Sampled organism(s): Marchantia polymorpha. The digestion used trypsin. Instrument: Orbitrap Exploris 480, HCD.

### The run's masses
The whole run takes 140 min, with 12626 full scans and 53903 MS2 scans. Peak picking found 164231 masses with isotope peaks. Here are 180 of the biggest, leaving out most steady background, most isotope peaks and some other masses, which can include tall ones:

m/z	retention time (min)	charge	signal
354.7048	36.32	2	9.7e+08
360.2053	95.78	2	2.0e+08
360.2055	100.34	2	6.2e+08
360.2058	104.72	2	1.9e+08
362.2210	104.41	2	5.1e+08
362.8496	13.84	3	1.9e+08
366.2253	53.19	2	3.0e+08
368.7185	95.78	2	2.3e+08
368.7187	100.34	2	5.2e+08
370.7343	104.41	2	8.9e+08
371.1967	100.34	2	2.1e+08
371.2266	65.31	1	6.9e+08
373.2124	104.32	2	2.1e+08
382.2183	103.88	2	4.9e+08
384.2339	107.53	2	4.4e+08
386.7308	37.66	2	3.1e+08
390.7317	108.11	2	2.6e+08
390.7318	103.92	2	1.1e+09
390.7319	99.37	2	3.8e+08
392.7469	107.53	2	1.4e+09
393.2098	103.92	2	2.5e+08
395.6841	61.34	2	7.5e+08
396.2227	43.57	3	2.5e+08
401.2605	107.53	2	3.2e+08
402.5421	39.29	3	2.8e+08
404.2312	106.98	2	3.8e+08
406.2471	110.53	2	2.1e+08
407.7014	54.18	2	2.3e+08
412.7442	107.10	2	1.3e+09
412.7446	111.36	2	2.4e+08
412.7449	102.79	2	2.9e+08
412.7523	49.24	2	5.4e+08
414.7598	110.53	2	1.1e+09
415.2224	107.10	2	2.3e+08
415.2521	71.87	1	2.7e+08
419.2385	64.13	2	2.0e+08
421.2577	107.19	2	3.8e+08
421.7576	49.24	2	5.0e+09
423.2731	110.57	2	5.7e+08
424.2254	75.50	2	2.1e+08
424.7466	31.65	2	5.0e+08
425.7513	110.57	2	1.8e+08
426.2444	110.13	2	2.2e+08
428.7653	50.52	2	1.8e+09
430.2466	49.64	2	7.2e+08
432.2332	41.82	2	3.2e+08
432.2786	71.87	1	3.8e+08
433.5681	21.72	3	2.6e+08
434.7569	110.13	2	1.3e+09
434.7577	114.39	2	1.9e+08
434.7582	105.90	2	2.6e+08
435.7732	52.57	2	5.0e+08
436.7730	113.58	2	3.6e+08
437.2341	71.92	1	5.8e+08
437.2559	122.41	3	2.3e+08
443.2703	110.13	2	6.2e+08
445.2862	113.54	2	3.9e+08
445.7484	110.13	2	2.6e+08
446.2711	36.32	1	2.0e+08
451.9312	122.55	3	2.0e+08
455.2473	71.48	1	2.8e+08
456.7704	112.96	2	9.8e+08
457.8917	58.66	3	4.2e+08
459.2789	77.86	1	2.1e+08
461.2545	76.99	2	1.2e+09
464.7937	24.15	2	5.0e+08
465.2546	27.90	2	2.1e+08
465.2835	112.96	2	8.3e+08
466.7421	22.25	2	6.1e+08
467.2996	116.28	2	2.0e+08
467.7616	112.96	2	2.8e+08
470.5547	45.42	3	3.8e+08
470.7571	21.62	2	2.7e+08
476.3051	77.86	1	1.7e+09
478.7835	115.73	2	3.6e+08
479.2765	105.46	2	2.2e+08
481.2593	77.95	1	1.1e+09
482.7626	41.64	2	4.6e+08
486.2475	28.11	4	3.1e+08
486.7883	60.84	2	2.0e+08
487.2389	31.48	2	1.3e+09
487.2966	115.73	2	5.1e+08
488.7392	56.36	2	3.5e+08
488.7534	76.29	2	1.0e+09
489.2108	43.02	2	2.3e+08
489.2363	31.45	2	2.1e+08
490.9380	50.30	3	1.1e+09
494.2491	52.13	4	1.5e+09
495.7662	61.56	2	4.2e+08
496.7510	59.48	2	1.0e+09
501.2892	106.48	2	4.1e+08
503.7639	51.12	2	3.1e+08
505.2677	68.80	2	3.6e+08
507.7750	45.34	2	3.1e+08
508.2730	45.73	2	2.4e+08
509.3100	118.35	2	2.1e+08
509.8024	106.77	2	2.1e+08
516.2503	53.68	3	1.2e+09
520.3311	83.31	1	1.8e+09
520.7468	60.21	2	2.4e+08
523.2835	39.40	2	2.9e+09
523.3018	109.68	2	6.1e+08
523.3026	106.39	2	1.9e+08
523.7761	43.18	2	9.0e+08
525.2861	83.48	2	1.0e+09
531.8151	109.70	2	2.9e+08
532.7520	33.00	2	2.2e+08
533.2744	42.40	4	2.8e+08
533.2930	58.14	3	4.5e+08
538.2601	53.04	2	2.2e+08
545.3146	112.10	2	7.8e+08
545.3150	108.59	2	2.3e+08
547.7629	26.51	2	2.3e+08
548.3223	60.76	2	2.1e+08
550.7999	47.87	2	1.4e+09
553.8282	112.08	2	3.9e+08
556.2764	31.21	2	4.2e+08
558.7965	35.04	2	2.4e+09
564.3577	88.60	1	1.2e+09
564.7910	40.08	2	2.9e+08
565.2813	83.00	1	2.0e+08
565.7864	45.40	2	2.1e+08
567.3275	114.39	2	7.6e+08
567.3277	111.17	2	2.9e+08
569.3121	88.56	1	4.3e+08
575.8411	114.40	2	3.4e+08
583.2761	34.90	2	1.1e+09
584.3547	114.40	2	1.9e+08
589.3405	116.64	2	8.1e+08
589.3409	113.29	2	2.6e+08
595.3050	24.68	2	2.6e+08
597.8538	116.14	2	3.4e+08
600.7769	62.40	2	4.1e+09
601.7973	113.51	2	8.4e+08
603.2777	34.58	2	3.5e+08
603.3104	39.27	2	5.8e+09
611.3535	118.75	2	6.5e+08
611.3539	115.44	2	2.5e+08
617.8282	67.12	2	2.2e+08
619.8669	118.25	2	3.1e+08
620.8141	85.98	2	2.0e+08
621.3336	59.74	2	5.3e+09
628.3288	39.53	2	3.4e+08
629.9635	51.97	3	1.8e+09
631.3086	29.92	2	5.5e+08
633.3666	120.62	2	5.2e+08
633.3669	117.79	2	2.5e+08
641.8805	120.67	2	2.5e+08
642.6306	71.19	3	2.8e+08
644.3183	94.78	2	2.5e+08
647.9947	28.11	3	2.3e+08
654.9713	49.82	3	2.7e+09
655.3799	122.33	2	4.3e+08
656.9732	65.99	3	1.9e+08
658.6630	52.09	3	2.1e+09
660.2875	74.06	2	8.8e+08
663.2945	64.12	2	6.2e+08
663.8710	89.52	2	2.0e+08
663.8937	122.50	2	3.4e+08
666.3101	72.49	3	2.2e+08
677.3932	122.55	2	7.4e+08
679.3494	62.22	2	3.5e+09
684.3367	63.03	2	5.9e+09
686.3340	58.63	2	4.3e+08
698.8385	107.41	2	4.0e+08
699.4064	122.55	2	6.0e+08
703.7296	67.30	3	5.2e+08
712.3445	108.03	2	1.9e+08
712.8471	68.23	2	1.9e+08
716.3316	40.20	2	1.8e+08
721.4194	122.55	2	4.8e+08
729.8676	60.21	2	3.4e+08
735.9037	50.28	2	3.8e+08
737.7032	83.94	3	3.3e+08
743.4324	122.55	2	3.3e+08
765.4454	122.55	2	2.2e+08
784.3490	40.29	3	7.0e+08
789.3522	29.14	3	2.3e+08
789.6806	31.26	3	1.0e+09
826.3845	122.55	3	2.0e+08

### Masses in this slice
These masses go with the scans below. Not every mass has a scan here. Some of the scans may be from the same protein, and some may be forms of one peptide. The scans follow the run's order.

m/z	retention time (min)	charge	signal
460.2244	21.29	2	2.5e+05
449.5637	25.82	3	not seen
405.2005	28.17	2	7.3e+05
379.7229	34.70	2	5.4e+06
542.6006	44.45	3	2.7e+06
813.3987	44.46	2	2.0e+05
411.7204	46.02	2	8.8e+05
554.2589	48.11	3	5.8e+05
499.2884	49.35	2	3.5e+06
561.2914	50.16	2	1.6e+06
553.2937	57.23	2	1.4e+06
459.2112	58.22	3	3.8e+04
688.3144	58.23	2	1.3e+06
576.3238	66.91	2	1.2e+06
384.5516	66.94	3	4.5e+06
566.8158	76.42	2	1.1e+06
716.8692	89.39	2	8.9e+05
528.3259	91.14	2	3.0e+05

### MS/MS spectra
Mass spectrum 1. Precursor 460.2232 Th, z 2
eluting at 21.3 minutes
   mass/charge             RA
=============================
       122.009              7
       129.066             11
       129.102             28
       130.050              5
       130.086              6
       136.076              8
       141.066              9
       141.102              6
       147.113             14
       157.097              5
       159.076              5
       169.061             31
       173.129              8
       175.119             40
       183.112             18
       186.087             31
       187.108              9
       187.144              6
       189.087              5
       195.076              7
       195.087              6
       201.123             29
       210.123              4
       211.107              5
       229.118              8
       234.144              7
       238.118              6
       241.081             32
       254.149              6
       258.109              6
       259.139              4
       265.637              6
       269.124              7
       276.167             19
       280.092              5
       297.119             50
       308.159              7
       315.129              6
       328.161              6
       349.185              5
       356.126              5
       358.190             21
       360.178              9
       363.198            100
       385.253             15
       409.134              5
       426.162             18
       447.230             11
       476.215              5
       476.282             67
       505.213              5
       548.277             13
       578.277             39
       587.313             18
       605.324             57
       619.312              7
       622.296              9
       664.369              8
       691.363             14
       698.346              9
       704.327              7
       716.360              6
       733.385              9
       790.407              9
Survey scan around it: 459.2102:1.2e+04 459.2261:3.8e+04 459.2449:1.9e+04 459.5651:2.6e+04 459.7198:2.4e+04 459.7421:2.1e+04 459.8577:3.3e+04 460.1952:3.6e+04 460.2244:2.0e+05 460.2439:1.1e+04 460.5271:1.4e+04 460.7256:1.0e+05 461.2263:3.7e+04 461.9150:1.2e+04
Fragment ions: 175.119 is y(1); 276.167 is y(2); 363.198 is y(3); 476.282 is y(4); 605.324 is y(5); 733.385 is y(6); 790.407 is y(7); 315.129 is b(3); 259.139 is y(2)-NH3; 587.313 is y(5)-H2O; 716.360 is y(6)-NH3; 358.190 is y(6)-H2O^2+; 169.061 is b(2)-H2O; 297.119 is b(3)-H2O; 426.162 is b(4)-H2O; 159.076 is a(2); 173.129 is LS-CO internal; 183.112 is LS-H2O internal; 186.087 is GQ internal; 189.087 is ST internal; 201.123 is LS internal; 258.109 is QE internal
Interpretation: EGQELSTR
Confidence in the match: 90%
Close rivals: none in contention
Source protein: SM/Sec1-family protein (AXG93_4831s1540, A0A176WAF1)

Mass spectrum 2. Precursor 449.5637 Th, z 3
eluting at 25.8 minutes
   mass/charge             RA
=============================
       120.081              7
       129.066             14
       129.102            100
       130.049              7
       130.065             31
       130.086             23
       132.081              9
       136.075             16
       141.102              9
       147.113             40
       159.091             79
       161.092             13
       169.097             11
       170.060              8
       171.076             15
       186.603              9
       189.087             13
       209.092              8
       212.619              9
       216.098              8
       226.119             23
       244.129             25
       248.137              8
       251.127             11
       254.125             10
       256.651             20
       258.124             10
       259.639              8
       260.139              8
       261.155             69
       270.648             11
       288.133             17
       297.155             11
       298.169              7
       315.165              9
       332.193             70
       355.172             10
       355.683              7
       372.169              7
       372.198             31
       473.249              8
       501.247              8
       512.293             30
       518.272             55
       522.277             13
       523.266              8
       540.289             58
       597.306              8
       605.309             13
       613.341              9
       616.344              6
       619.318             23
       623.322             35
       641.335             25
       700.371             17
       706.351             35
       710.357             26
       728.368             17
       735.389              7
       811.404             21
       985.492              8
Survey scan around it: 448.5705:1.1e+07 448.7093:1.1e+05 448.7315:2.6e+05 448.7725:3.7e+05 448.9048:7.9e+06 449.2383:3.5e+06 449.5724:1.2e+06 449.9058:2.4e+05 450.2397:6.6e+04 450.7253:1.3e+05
Fragment ions: 147.113 is y(1); 261.155 is y(2); 332.193 is y(3); 518.272 is y(4); 259.639 is y(4)^2+; 619.318 is y(5); 706.351 is y(6); 623.322 is y(11)^2+; 216.098 is b(2); 372.198 is b(3); 186.603 is b(3)^2+; 540.289 is b(5); 270.648 is b(5)^2+; 641.335 is b(6); 728.368 is b(7); 129.102 is y(1)-H2O; 130.086 is y(1)-NH3; 244.129 is y(2)-NH3; 315.165 is y(3)-NH3; 501.247 is y(4)-NH3; 251.127 is y(4)-NH3^2+; 355.172 is b(3)-NH3; 522.277 is b(5)-H2O; 523.266 is b(5)-NH3; 710.357 is b(7)-H2O; 355.683 is b(7)-H2O^2+; 811.404 is b(8)-H2O; 512.293 is a(5); 613.341 is a(6); 700.371 is a(7); 141.102 is PA-CO internal; 161.092 is TS-CO internal; 169.097 is PA internal; 171.076 is TS-H2O internal; 189.087 is TS internal; 258.124 is WA internal; 260.139 is TW-CO internal; 288.133 is TW internal; 372.169 is WAN internal; 159.091 is immonium W
Interpretation: TNRPATSTWANK
Confidence in the match: 99%
Close rivals: none in contention
Source protein: SM/Sec1-family protein (AXG93_4831s1540, A0A176WAF1)

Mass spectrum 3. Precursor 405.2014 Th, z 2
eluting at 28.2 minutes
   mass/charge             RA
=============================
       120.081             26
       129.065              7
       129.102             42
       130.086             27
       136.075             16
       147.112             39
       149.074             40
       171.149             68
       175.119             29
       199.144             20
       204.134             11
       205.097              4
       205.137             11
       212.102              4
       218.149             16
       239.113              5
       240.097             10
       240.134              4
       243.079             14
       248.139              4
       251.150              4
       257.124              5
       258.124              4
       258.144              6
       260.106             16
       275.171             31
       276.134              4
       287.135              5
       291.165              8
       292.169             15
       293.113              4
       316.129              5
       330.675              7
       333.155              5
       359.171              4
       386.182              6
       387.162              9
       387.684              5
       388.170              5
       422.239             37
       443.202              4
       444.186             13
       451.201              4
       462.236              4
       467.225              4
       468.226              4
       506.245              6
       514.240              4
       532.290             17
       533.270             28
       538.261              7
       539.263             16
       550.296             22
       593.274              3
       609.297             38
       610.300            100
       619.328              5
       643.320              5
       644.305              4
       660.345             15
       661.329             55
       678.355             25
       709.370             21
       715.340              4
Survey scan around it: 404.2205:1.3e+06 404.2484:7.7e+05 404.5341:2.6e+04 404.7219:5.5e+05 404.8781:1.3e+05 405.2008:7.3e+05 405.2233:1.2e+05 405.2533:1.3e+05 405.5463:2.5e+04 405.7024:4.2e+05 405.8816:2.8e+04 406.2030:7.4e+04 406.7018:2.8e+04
Fragment ions: 147.112 is y(1); 218.149 is y(2); 275.171 is y(3); 422.239 is y(4); 550.296 is y(5); 678.355 is y(6); 260.106 is b(2); 129.102 is y(1)-H2O; 130.086 is y(1)-NH3; 258.144 is y(3)-NH3; 533.270 is y(5)-NH3; 661.329 is y(6)-NH3; 243.079 is b(2)-NH3; 276.134 is FGA internal; 333.155 is QFG internal; 120.081 is immonium F
Interpretation: MQQFGAK
Confidence in the match: 99%
Close rivals: none in contention
Source protein: SM/Sec1-family protein (AXG93_4831s1540, A0A176WAF1)

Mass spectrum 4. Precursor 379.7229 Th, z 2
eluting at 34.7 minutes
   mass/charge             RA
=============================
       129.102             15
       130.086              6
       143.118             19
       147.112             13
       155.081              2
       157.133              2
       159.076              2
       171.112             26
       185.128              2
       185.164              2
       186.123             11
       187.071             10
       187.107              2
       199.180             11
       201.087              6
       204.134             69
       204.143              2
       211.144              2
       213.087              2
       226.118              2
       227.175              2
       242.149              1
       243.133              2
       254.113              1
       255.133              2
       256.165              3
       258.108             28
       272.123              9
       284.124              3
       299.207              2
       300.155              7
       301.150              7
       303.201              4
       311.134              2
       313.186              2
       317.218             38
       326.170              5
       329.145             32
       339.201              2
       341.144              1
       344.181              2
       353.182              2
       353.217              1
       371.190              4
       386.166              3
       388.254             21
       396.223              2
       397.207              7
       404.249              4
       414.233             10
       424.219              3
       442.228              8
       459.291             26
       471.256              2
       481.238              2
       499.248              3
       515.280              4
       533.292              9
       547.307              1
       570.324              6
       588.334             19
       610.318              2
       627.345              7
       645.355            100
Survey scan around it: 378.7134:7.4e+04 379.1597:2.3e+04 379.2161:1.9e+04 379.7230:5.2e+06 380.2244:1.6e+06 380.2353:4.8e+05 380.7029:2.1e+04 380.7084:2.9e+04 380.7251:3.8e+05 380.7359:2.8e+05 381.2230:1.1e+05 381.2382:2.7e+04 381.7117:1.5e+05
Fragment ions: 147.112 is y(1); 204.134 is y(2); 317.218 is y(3); 388.254 is y(4); 459.291 is y(5); 588.334 is y(6); 645.355 is y(7); 171.112 is b(2); 300.155 is b(3); 371.190 is b(4); 442.228 is b(5); 129.102 is y(1)-H2O; 130.086 is y(1)-NH3; 186.123 is y(2)-H2O; 187.107 is y(2)-NH3; 299.207 is y(3)-H2O; 570.324 is y(6)-H2O; 627.345 is y(7)-H2O; 353.182 is b(4)-H2O; 424.219 is b(5)-H2O; 143.118 is a(2); 414.233 is a(5); 157.133 is AL-CO internal; 159.076 is GE-CO internal; 185.128 is AL internal; 187.071 is GE internal; 201.087 is EA internal; 242.149 is ALG internal; 254.113 is EAA-H2O internal; 256.165 is AAL internal; 258.108 is GEA internal; 272.123 is EAA internal; 313.186 is AALG internal; 329.145 is GEAA internal
Interpretation: LGEAALGK
Confidence in the match: 99%
Close rivals: none in contention
Source protein: Phospho-2-dehydro-3-deoxyheptonate aldolase (AXG93_4346s1040, A0A176WRX1)

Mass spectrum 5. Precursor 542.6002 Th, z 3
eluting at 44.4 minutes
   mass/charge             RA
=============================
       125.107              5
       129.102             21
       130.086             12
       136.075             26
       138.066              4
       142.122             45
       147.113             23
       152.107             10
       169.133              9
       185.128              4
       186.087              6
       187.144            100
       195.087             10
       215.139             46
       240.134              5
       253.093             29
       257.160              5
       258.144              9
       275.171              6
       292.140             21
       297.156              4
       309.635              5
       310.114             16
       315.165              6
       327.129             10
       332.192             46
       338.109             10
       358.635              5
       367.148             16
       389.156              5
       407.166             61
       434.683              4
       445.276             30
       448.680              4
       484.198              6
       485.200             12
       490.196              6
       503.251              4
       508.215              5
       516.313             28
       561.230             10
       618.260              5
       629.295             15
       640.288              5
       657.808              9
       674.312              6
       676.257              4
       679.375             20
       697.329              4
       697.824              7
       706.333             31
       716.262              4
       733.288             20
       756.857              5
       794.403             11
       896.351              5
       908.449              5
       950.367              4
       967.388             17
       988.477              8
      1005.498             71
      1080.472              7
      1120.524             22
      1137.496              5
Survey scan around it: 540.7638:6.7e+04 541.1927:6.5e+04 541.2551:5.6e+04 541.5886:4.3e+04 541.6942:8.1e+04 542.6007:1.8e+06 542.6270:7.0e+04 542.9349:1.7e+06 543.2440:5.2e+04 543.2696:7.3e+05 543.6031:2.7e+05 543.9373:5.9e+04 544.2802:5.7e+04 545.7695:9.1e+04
Fragment ions: 147.113 is y(1); 275.171 is y(2); 332.192 is y(3); 445.276 is y(4); 516.313 is y(5); 679.375 is y(6); 794.403 is y(7); 908.449 is y(8); 1005.498 is y(9); 503.251 is y(9)^2+; 1120.524 is y(10); 629.295 is y(11)^2+; 657.808 is y(12)^2+; 706.333 is y(13)^2+; 756.857 is y(14)^2+; 215.139 is b(2); 129.102 is y(1)-H2O; 130.086 is y(1)-NH3; 257.160 is y(2)-H2O; 258.144 is y(2)-NH3; 315.165 is y(3)-NH3; 988.477 is y(9)-NH3; 697.329 is y(13)-H2O^2+; 697.824 is y(13)-NH3^2+; 187.144 is a(2); 185.128 is AI internal; 186.087 is GQ internal; 195.087 is GH internal; 253.093 is HD internal; 292.140 is PGH internal; 310.114 is GHD internal; 327.129 is DPN internal; 407.166 is PGHD internal; 490.196 is PNDY internal; 561.230 is PNDYA internal; 618.260 is PGHDPN internal; 674.312 is PNDYAI internal; 136.075 is immonium Y
Interpretation: ITPGHDPNDYAIGQK
Confidence in the match: 99%
Close rivals: none in contention
Source protein: valine--tRNA ligase (AXG93_723s1110, A0A176VBH3)

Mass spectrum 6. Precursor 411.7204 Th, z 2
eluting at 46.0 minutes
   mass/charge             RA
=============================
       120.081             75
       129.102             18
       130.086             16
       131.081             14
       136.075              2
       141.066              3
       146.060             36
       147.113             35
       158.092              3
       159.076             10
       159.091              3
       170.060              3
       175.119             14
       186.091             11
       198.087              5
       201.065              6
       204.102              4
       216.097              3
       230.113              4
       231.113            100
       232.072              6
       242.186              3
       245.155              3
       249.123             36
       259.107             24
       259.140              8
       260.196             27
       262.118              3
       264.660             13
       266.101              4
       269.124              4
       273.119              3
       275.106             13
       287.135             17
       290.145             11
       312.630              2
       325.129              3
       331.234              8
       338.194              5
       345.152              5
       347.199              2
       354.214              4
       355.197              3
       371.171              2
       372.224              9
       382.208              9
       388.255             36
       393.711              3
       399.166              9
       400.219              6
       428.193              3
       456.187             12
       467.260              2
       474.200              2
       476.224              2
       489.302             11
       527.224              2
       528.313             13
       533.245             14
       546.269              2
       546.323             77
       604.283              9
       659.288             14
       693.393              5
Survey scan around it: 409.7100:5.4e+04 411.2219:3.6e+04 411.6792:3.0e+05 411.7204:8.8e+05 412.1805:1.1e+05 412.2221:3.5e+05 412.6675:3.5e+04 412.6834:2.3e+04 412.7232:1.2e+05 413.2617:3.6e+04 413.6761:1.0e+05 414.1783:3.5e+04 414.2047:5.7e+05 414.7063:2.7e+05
Fragment ions: 147.113 is y(1); 260.196 is y(2); 331.234 is y(3); 388.255 is y(4); 489.302 is y(5); 245.155 is y(5)^2+; 546.323 is y(6); 693.393 is y(7); 347.199 is y(7)^2+; 129.102 is y(1)-H2O; 130.086 is y(1)-NH3; 242.186 is y(2)-H2O; 528.313 is y(6)-H2O; 264.660 is y(6)-H2O^2+; 338.194 is y(7)-H2O^2+; 259.107 is b(2)-H2O; 474.200 is b(5)-H2O; 249.123 is a(2); 131.081 is GT-CO internal; 141.066 is GT-H2O internal; 159.076 is GT internal; 198.087 is GTG-H2O internal; 216.097 is GTG internal; 230.113 is TGA internal; 287.135 is GTGA internal; 120.081 is immonium F
Interpretation: EFGTGALK
Confidence in the match: 99%
Close rivals: none in contention
Source protein: valine--tRNA ligase (AXG93_723s1110, A0A176VBH3)

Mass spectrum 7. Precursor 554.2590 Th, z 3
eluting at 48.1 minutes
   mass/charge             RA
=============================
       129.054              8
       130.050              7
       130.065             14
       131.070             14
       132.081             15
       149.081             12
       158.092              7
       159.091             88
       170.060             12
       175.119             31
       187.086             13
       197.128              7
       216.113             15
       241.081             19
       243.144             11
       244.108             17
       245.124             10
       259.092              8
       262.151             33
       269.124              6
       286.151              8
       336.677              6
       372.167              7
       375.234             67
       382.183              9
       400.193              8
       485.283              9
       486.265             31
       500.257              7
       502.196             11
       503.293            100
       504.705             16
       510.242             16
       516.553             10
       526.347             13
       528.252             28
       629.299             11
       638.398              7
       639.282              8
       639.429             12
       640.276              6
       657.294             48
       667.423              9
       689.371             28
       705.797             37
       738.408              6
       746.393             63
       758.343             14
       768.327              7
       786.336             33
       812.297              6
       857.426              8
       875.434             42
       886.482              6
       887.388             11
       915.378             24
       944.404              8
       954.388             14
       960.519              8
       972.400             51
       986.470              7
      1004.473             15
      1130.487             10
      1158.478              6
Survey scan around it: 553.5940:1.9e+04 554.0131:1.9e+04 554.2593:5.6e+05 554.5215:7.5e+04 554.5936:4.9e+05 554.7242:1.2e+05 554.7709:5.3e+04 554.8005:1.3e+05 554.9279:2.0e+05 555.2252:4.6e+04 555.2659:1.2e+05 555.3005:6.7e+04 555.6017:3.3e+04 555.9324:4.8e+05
Fragment ions: 175.119 is y(1); 262.151 is y(2); 375.234 is y(3); 503.293 is y(4); 689.371 is y(5); 746.393 is y(6); 875.434 is y(7); 1004.473 is y(8); 286.151 is b(2); 400.193 is b(3); 528.252 is b(4); 657.294 is b(5); 786.336 is b(6); 915.378 is b(7); 972.400 is b(8); 1158.478 is b(9); 158.092 is y(1)-NH3; 245.124 is y(2)-NH3; 485.283 is y(4)-H2O; 486.265 is y(4)-NH3; 243.144 is y(4)-H2O^2+; 336.677 is y(5)-NH3^2+; 857.426 is y(7)-H2O; 986.470 is y(8)-H2O; 269.124 is b(2)-NH3; 382.183 is b(3)-H2O; 510.242 is b(4)-H2O; 639.282 is b(5)-H2O; 768.327 is b(6)-H2O; 954.388 is b(8)-H2O; 500.257 is a(4); 629.299 is a(5); 758.343 is a(6); 887.388 is a(7); 944.404 is a(8); 1130.487 is a(9); 216.113 is GW-CO internal; 241.081 is EE-H2O internal; 244.108 is GW internal; 259.092 is EE internal; 372.167 is GWQ internal; 159.091 is immonium W
Interpretation: ERNQEEEGWQLSR
Confidence in the match: 99%
Close rivals: none in contention
Source protein: SM/Sec1-family protein (AXG93_4831s1540, A0A176WAF1)

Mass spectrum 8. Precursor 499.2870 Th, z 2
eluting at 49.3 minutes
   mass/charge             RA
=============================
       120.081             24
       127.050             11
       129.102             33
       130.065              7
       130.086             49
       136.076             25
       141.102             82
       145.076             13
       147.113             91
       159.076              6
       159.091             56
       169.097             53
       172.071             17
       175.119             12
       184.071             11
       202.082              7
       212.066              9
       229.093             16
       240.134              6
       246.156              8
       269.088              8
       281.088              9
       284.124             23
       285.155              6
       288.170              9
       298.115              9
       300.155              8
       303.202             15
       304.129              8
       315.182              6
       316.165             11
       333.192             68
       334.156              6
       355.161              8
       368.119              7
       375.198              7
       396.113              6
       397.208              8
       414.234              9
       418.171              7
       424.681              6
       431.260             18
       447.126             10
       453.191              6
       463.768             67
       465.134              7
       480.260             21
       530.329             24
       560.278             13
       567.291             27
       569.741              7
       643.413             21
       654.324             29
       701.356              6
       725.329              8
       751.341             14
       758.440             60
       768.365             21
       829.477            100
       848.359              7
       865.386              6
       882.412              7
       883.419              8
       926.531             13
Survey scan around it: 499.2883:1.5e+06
Fragment ions: 147.113 is y(1); 303.202 is y(3); 431.260 is y(4); 530.329 is y(5); 643.413 is y(6); 758.440 is y(7); 829.477 is y(8); 926.531 is y(9); 463.768 is y(9)^2+; 169.097 is b(2); 240.134 is b(3); 355.161 is b(4); 129.102 is y(1)-H2O; 130.086 is y(1)-NH3; 414.234 is y(4)-NH3; 141.102 is a(2); 284.124 is PAD internal; 285.155 is VQG internal; 300.155 is ADI internal; 397.208 is PADI internal
Interpretation: APADIVQGVK
Confidence in the match: 99%
Close rivals: none in contention
Source protein: valine--tRNA ligase (AXG93_723s1110, A0A176VBH3)

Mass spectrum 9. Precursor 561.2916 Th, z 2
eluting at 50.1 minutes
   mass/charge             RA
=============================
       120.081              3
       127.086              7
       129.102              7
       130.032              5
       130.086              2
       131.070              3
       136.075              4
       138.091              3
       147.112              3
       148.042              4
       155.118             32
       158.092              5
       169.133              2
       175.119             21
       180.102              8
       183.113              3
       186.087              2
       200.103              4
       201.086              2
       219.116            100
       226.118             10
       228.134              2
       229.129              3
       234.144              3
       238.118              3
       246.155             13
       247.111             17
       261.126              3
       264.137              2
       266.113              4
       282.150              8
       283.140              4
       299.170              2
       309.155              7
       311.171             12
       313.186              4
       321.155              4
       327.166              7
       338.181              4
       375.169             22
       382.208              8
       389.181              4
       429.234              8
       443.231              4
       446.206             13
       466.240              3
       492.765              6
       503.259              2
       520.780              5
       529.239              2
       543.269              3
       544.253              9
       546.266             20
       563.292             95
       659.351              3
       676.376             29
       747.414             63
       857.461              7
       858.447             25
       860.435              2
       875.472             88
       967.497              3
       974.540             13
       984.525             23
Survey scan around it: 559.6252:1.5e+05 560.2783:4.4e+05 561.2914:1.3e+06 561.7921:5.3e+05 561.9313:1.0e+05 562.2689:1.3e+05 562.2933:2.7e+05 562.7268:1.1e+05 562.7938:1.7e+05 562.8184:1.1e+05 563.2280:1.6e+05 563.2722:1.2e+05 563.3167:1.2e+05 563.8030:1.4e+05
Fragment ions: 175.119 is y(1); 338.181 is y(2); 466.240 is y(3); 563.292 is y(4); 282.150 is y(4)^2+; 676.376 is y(5); 747.414 is y(6); 875.472 is y(7); 974.540 is y(8); 247.111 is b(2); 375.169 is b(3); 446.206 is b(4); 158.092 is y(1)-NH3; 321.155 is y(2)-NH3; 546.266 is y(4)-NH3; 659.351 is y(5)-NH3; 858.447 is y(7)-NH3; 183.113 is b(2)-CH4SO; 311.171 is b(3)-CH4SO; 382.208 is b(4)-CH4SO; 219.116 is a(2); 200.103 is QA internal; 226.118 is PQ internal; 228.134 is VQ internal; 299.170 is VQA internal; 313.186 is QAL internal; 389.181 is PQY internal; 136.075 is immonium Y
Interpretation: M(ox)VQALPQYR
Confidence in the match: 99%
Close rivals: none in contention
Source protein: SM/Sec1-family protein (AXG93_4831s1540, A0A176WAF1)

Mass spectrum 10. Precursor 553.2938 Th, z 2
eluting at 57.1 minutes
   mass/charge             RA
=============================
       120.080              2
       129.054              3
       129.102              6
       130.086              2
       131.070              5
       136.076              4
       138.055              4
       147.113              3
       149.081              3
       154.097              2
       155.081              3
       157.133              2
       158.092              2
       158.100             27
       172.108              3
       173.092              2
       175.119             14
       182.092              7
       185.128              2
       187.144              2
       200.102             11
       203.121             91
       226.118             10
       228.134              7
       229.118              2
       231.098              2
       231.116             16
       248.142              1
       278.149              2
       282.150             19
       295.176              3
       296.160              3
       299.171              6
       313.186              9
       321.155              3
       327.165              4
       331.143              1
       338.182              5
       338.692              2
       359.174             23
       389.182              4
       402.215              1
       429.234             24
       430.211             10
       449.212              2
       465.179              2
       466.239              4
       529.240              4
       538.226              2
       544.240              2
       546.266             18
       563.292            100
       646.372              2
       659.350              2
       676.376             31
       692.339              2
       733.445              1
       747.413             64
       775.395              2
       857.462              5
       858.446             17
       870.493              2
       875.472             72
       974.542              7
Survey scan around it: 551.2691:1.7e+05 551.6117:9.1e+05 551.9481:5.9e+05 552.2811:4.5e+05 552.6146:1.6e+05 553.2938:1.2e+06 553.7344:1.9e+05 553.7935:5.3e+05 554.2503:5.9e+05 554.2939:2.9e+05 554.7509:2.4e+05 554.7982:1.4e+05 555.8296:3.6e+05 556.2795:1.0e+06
Compared with scan 9, this peptide measures about 16.00 Da lighter. Shared peaks include that scan's y(2), y(3), y(4), y(4)^2+, y(5), y(6), y(7) and y(8). Moved by the same mass: scan 9's b(2) to 231.116, b(3) to 359.174, b(4) to 430.211.
Fragment ions: 175.119 is y(1); 338.182 is y(2); 466.239 is y(3); 563.292 is y(4); 282.150 is y(4)^2+; 676.376 is y(5); 338.692 is y(5)^2+; 747.413 is y(6); 875.472 is y(7); 974.542 is y(8); 231.116 is b(2); 359.174 is b(3); 430.211 is b(4); 158.092 is y(1)-NH3; 321.155 is y(2)-NH3; 449.212 is y(3)-NH3; 546.266 is y(4)-NH3; 659.350 is y(5)-NH3; 858.446 is y(7)-NH3; 203.121 is a(2); 402.215 is a(4); 157.133 is AL-CO internal; 172.108 is QA-CO internal; 185.128 is AL internal; 200.102 is QA internal; 226.118 is PQ internal; 228.134 is VQ internal; 299.171 is VQA internal; 313.186 is QAL internal; 389.182 is PQY internal; 136.076 is immonium Y
Interpretation: MVQALPQYR
Confidence in the match: 99%
Close rivals: none in contention
Source protein: SM/Sec1-family protein (AXG93_4831s1540, A0A176WAF1)

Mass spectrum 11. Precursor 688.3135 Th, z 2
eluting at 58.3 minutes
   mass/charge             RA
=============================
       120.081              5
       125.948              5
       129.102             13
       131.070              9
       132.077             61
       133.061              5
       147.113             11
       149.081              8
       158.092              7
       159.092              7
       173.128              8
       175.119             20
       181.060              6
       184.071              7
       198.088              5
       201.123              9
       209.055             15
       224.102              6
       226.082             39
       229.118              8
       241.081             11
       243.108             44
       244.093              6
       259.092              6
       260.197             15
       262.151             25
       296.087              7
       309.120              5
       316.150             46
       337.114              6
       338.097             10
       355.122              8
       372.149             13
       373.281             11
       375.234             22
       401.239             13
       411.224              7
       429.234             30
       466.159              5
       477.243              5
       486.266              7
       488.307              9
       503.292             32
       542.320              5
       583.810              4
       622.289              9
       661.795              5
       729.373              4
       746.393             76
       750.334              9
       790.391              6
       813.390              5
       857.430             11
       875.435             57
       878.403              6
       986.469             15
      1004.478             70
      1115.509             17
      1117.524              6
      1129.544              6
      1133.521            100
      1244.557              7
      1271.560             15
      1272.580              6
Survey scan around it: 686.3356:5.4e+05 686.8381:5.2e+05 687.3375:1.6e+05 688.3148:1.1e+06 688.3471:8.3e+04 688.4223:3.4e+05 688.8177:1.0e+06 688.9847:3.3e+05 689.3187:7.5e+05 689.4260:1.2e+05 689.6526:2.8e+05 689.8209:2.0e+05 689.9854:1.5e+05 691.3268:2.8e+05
Against scan 7, this peptide measures about 285.14 Da lighter. Recurring here: that scan's y(1), y(2), y(3), y(4), y(6), y(7) and y(8). Moved by the same mass: that scan's b(4) to 243.108 (b(2) here), b(5) to 372.149 (b(3) here).
Fragment ions: 175.119 is y(1); 262.151 is y(2); 375.234 is y(3); 503.292 is y(4); 746.393 is y(6); 875.435 is y(7); 1004.478 is y(8); 1133.521 is y(9); 243.108 is b(2); 372.149 is b(3); 158.092 is y(1)-NH3; 486.266 is y(4)-NH3; 729.373 is y(6)-NH3; 857.430 is y(7)-H2O; 986.469 is y(8)-H2O; 1115.509 is y(9)-H2O; 1244.557 is y(10)-NH3; 622.289 is y(10)-H2O^2+; 226.082 is b(2)-NH3; 355.122 is b(3)-NH3; 173.128 is LS-CO internal; 201.123 is LS internal; 241.081 is EE-H2O internal; 259.092 is EE internal; 159.092 is immonium W
Interpretation: NQEEEGWQLSR
Confidence in the match: 99%
Close rivals: none in contention
Source protein: SM/Sec1-family protein (AXG93_4831s1540, A0A176WAF1)

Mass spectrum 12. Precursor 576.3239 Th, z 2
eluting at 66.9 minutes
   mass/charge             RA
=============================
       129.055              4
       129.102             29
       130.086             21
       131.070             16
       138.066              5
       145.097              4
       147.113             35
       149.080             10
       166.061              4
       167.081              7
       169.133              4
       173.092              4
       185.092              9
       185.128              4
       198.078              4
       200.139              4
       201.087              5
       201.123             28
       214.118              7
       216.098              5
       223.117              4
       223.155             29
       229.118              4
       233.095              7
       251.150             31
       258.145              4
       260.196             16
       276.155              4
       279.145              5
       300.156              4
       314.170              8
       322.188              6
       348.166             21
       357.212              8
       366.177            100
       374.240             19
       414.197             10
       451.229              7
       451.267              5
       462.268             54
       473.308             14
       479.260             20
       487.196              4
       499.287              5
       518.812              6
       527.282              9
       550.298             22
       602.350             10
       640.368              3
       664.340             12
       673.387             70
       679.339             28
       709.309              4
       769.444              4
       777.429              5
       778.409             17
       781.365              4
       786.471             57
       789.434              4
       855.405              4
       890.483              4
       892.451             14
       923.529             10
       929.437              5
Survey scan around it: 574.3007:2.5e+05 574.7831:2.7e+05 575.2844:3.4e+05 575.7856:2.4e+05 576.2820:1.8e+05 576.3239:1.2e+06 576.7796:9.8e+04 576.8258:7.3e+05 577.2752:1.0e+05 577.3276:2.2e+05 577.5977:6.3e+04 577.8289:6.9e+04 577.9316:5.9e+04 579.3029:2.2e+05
Fragment ions: 147.113 is y(1); 260.196 is y(2); 374.240 is y(3); 473.308 is y(4); 602.350 is y(5); 673.387 is y(6); 786.471 is y(7); 923.529 is y(8); 462.268 is y(8)^2+; 518.812 is y(9)^2+; 229.118 is b(2); 366.177 is b(3); 479.260 is b(4); 550.298 is b(5); 679.339 is b(6); 778.409 is b(7); 892.451 is b(8); 129.102 is y(1)-H2O; 130.086 is y(1)-NH3; 357.212 is y(3)-NH3; 769.444 is y(7)-NH3; 348.166 is b(3)-H2O; 201.123 is a(2); 451.267 is a(4); 173.092 is AE-CO internal; 185.128 is IA internal; 201.087 is AE internal; 214.118 is VN internal; 223.155 is LH-CO internal; 251.150 is LH internal; 300.156 is AEV internal; 314.170 is IAE internal; 322.188 is HIA internal; 414.197 is AEVN internal; 451.229 is HIAE internal
Interpretation: DLHIAEVNLK
Confidence in the match: 99%
Close rivals: none in contention
Source protein: SM/Sec1-family protein (AXG93_4831s1540, A0A176WAF1)

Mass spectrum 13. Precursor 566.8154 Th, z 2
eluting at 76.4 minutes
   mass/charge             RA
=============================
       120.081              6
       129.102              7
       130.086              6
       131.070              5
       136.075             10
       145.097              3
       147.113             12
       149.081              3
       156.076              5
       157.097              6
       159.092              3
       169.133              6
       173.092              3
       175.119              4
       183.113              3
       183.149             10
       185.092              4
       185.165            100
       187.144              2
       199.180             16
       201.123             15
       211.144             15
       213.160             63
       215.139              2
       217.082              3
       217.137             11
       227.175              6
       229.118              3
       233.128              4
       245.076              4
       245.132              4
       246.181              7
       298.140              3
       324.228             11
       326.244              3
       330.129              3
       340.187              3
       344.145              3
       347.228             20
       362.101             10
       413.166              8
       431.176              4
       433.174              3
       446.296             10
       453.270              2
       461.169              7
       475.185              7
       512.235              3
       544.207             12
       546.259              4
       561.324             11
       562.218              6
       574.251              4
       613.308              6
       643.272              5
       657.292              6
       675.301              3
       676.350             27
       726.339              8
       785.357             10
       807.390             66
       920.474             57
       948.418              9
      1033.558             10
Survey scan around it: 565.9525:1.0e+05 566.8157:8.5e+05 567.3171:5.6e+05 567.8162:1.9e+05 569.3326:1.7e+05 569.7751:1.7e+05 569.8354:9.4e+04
Fragment ions: 147.113 is y(1); 246.181 is y(2); 347.228 is y(3); 446.296 is y(4); 561.324 is y(5); 676.350 is y(6); 807.390 is y(7); 920.474 is y(8); 1033.558 is y(9); 213.160 is b(2); 326.244 is b(3); 129.102 is y(1)-H2O; 130.086 is y(1)-NH3; 185.165 is a(2); 183.113 is VT-H2O internal; 199.180 is LI-CO internal; 201.123 is VT internal; 217.137 is IM-CO internal; 227.175 is LI internal; 245.132 is IM internal; 330.129 is DDV internal; 362.101 is MDD internal; 431.176 is DDVT internal; 461.169 is MDDV internal; 475.185 is IMDD internal
Interpretation: VLIMDDVTVK
Confidence in the match: 99%
Close rivals: none in contention
Source protein: SM/Sec1-family protein (AXG93_4831s1540, A0A176WAF1)

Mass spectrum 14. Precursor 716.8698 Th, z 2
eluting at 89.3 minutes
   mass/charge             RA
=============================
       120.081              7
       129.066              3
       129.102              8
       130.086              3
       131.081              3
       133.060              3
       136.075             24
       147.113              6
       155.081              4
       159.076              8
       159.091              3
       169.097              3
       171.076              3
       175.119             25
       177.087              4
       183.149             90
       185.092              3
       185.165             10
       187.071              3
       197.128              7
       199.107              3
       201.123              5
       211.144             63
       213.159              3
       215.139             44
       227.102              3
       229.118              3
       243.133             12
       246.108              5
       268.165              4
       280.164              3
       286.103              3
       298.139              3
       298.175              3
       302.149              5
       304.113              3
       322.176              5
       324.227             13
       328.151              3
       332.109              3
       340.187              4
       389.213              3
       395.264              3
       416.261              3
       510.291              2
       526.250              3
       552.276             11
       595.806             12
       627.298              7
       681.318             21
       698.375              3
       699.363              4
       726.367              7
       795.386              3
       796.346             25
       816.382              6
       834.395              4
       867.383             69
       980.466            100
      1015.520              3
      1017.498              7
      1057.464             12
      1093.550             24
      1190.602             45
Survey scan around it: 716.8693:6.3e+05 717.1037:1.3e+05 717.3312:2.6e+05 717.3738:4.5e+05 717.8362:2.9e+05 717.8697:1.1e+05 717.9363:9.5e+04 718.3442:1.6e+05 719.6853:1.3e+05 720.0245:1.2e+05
Fragment ions: 175.119 is y(1); 389.213 is y(3); 552.276 is y(4); 681.318 is y(5); 796.346 is y(6); 867.383 is y(7); 980.466 is y(8); 1093.550 is y(9); 1190.602 is y(10); 595.806 is y(10)^2+; 243.133 is b(2); 340.187 is b(3); 322.176 is b(3)-H2O; 215.139 is a(2); 159.076 is AD-CO internal; 183.149 is IP-CO internal; 187.071 is AD internal; 211.144 is IP internal; 324.227 is IPI internal; 395.264 is PIIA internal; 510.291 is PIIAD internal; 136.075 is immonium Y
Interpretation: EIPIIADEYVDR
Confidence in the match: 99%
Close rivals: none in contention
Source protein: valine--tRNA ligase (AXG93_723s1110, A0A176VBH3)

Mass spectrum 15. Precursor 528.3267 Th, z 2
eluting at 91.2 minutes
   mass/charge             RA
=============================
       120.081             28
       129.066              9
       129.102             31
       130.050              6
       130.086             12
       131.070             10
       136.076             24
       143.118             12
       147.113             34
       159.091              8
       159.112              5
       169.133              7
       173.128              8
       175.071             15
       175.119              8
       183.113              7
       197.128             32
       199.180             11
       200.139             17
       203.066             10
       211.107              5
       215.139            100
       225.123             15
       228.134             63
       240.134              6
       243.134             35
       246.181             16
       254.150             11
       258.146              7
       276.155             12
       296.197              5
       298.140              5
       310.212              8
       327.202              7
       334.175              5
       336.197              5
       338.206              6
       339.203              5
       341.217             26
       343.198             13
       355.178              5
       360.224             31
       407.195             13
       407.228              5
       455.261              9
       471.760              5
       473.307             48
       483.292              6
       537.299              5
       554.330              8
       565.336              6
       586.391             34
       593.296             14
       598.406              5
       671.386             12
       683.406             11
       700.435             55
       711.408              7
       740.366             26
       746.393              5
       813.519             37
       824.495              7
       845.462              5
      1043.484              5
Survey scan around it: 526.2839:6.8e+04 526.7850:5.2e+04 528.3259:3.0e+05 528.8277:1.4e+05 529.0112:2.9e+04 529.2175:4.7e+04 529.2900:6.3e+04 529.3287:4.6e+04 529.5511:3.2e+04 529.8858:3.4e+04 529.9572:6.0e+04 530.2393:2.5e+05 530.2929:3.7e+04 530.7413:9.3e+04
Fragment ions: 147.113 is y(1); 246.181 is y(2); 360.224 is y(3); 473.307 is y(4); 586.391 is y(5); 700.435 is y(6); 813.519 is y(7); 243.134 is b(2); 129.102 is y(1)-H2O; 130.086 is y(1)-NH3; 343.198 is y(3)-NH3; 683.406 is y(6)-NH3; 225.123 is b(2)-H2O; 338.206 is b(3)-H2O; 565.336 is b(5)-H2O; 215.139 is a(2); 200.139 is IN-CO internal; 228.134 is IN internal; 327.202 is LNV internal; 341.217 is LIN internal; 455.261 is NILN internal
Interpretation: ELINILNVK
Confidence in the match: 99%
Close rivals: none in contention
Source protein: SM/Sec1-family protein (AXG93_4831s1540, A0A176WAF1)

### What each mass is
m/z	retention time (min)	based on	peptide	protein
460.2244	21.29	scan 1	EGQELSTR	SM/Sec1-family protein (A0A176WAF1)
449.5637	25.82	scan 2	TNRPATSTWANK	SM/Sec1-family protein (A0A176WAF1)
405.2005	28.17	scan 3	MQQFGAK	SM/Sec1-family protein (A0A176WAF1)
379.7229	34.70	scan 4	LGEAALGK	Phospho-2-dehydro-3-deoxyheptonate aldolase (A0A176WRX1)
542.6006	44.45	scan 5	ITPGHDPNDYAIGQK	valine--tRNA ligase (A0A176VBH3)
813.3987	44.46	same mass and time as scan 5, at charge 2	ITPGHDPNDYAIGQK	valine--tRNA ligase (A0A176VBH3)
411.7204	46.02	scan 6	EFGTGALK	valine--tRNA ligase (A0A176VBH3)
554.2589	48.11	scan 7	ERNQEEEGWQLSR	SM/Sec1-family protein (A0A176WAF1)
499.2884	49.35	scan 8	APADIVQGVK	valine--tRNA ligase (A0A176VBH3)
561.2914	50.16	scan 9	M(ox)VQALPQYR	SM/Sec1-family protein (A0A176WAF1)
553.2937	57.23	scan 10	MVQALPQYR	SM/Sec1-family protein (A0A176WAF1)
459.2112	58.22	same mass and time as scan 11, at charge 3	NQEEEGWQLSR	SM/Sec1-family protein (A0A176WAF1)
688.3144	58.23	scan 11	NQEEEGWQLSR	SM/Sec1-family protein (A0A176WAF1)
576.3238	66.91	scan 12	DLHIAEVNLK	SM/Sec1-family protein (A0A176WAF1)
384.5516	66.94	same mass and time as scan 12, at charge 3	DLHIAEVNLK	SM/Sec1-family protein (A0A176WAF1)
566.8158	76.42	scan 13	VLIMDDVTVK	SM/Sec1-family protein (A0A176WAF1)
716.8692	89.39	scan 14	EIPIIADEYVDR	valine--tRNA ligase (A0A176VBH3)
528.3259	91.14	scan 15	ELINILNVK	SM/Sec1-family protein (A0A176WAF1)

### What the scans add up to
- Scans 1, 2, 3, 7, 9, 10, 11, 12, 13 and 15: 9 peptides of SM/Sec1-family protein (AXG93_4831s1540, A0A176WAF1). These scans cover residues 42-51, 319-328, 333-339, 351-358, 363-371, 415-423, 502-514 and 570-581 of its 663 residues.
- Scans 5, 6, 8 and 14: 4 peptides of valine--tRNA ligase (AXG93_723s1110, A0A176VBH3). These scans cover residues 370-404 and 981-990 of its 1019 residues.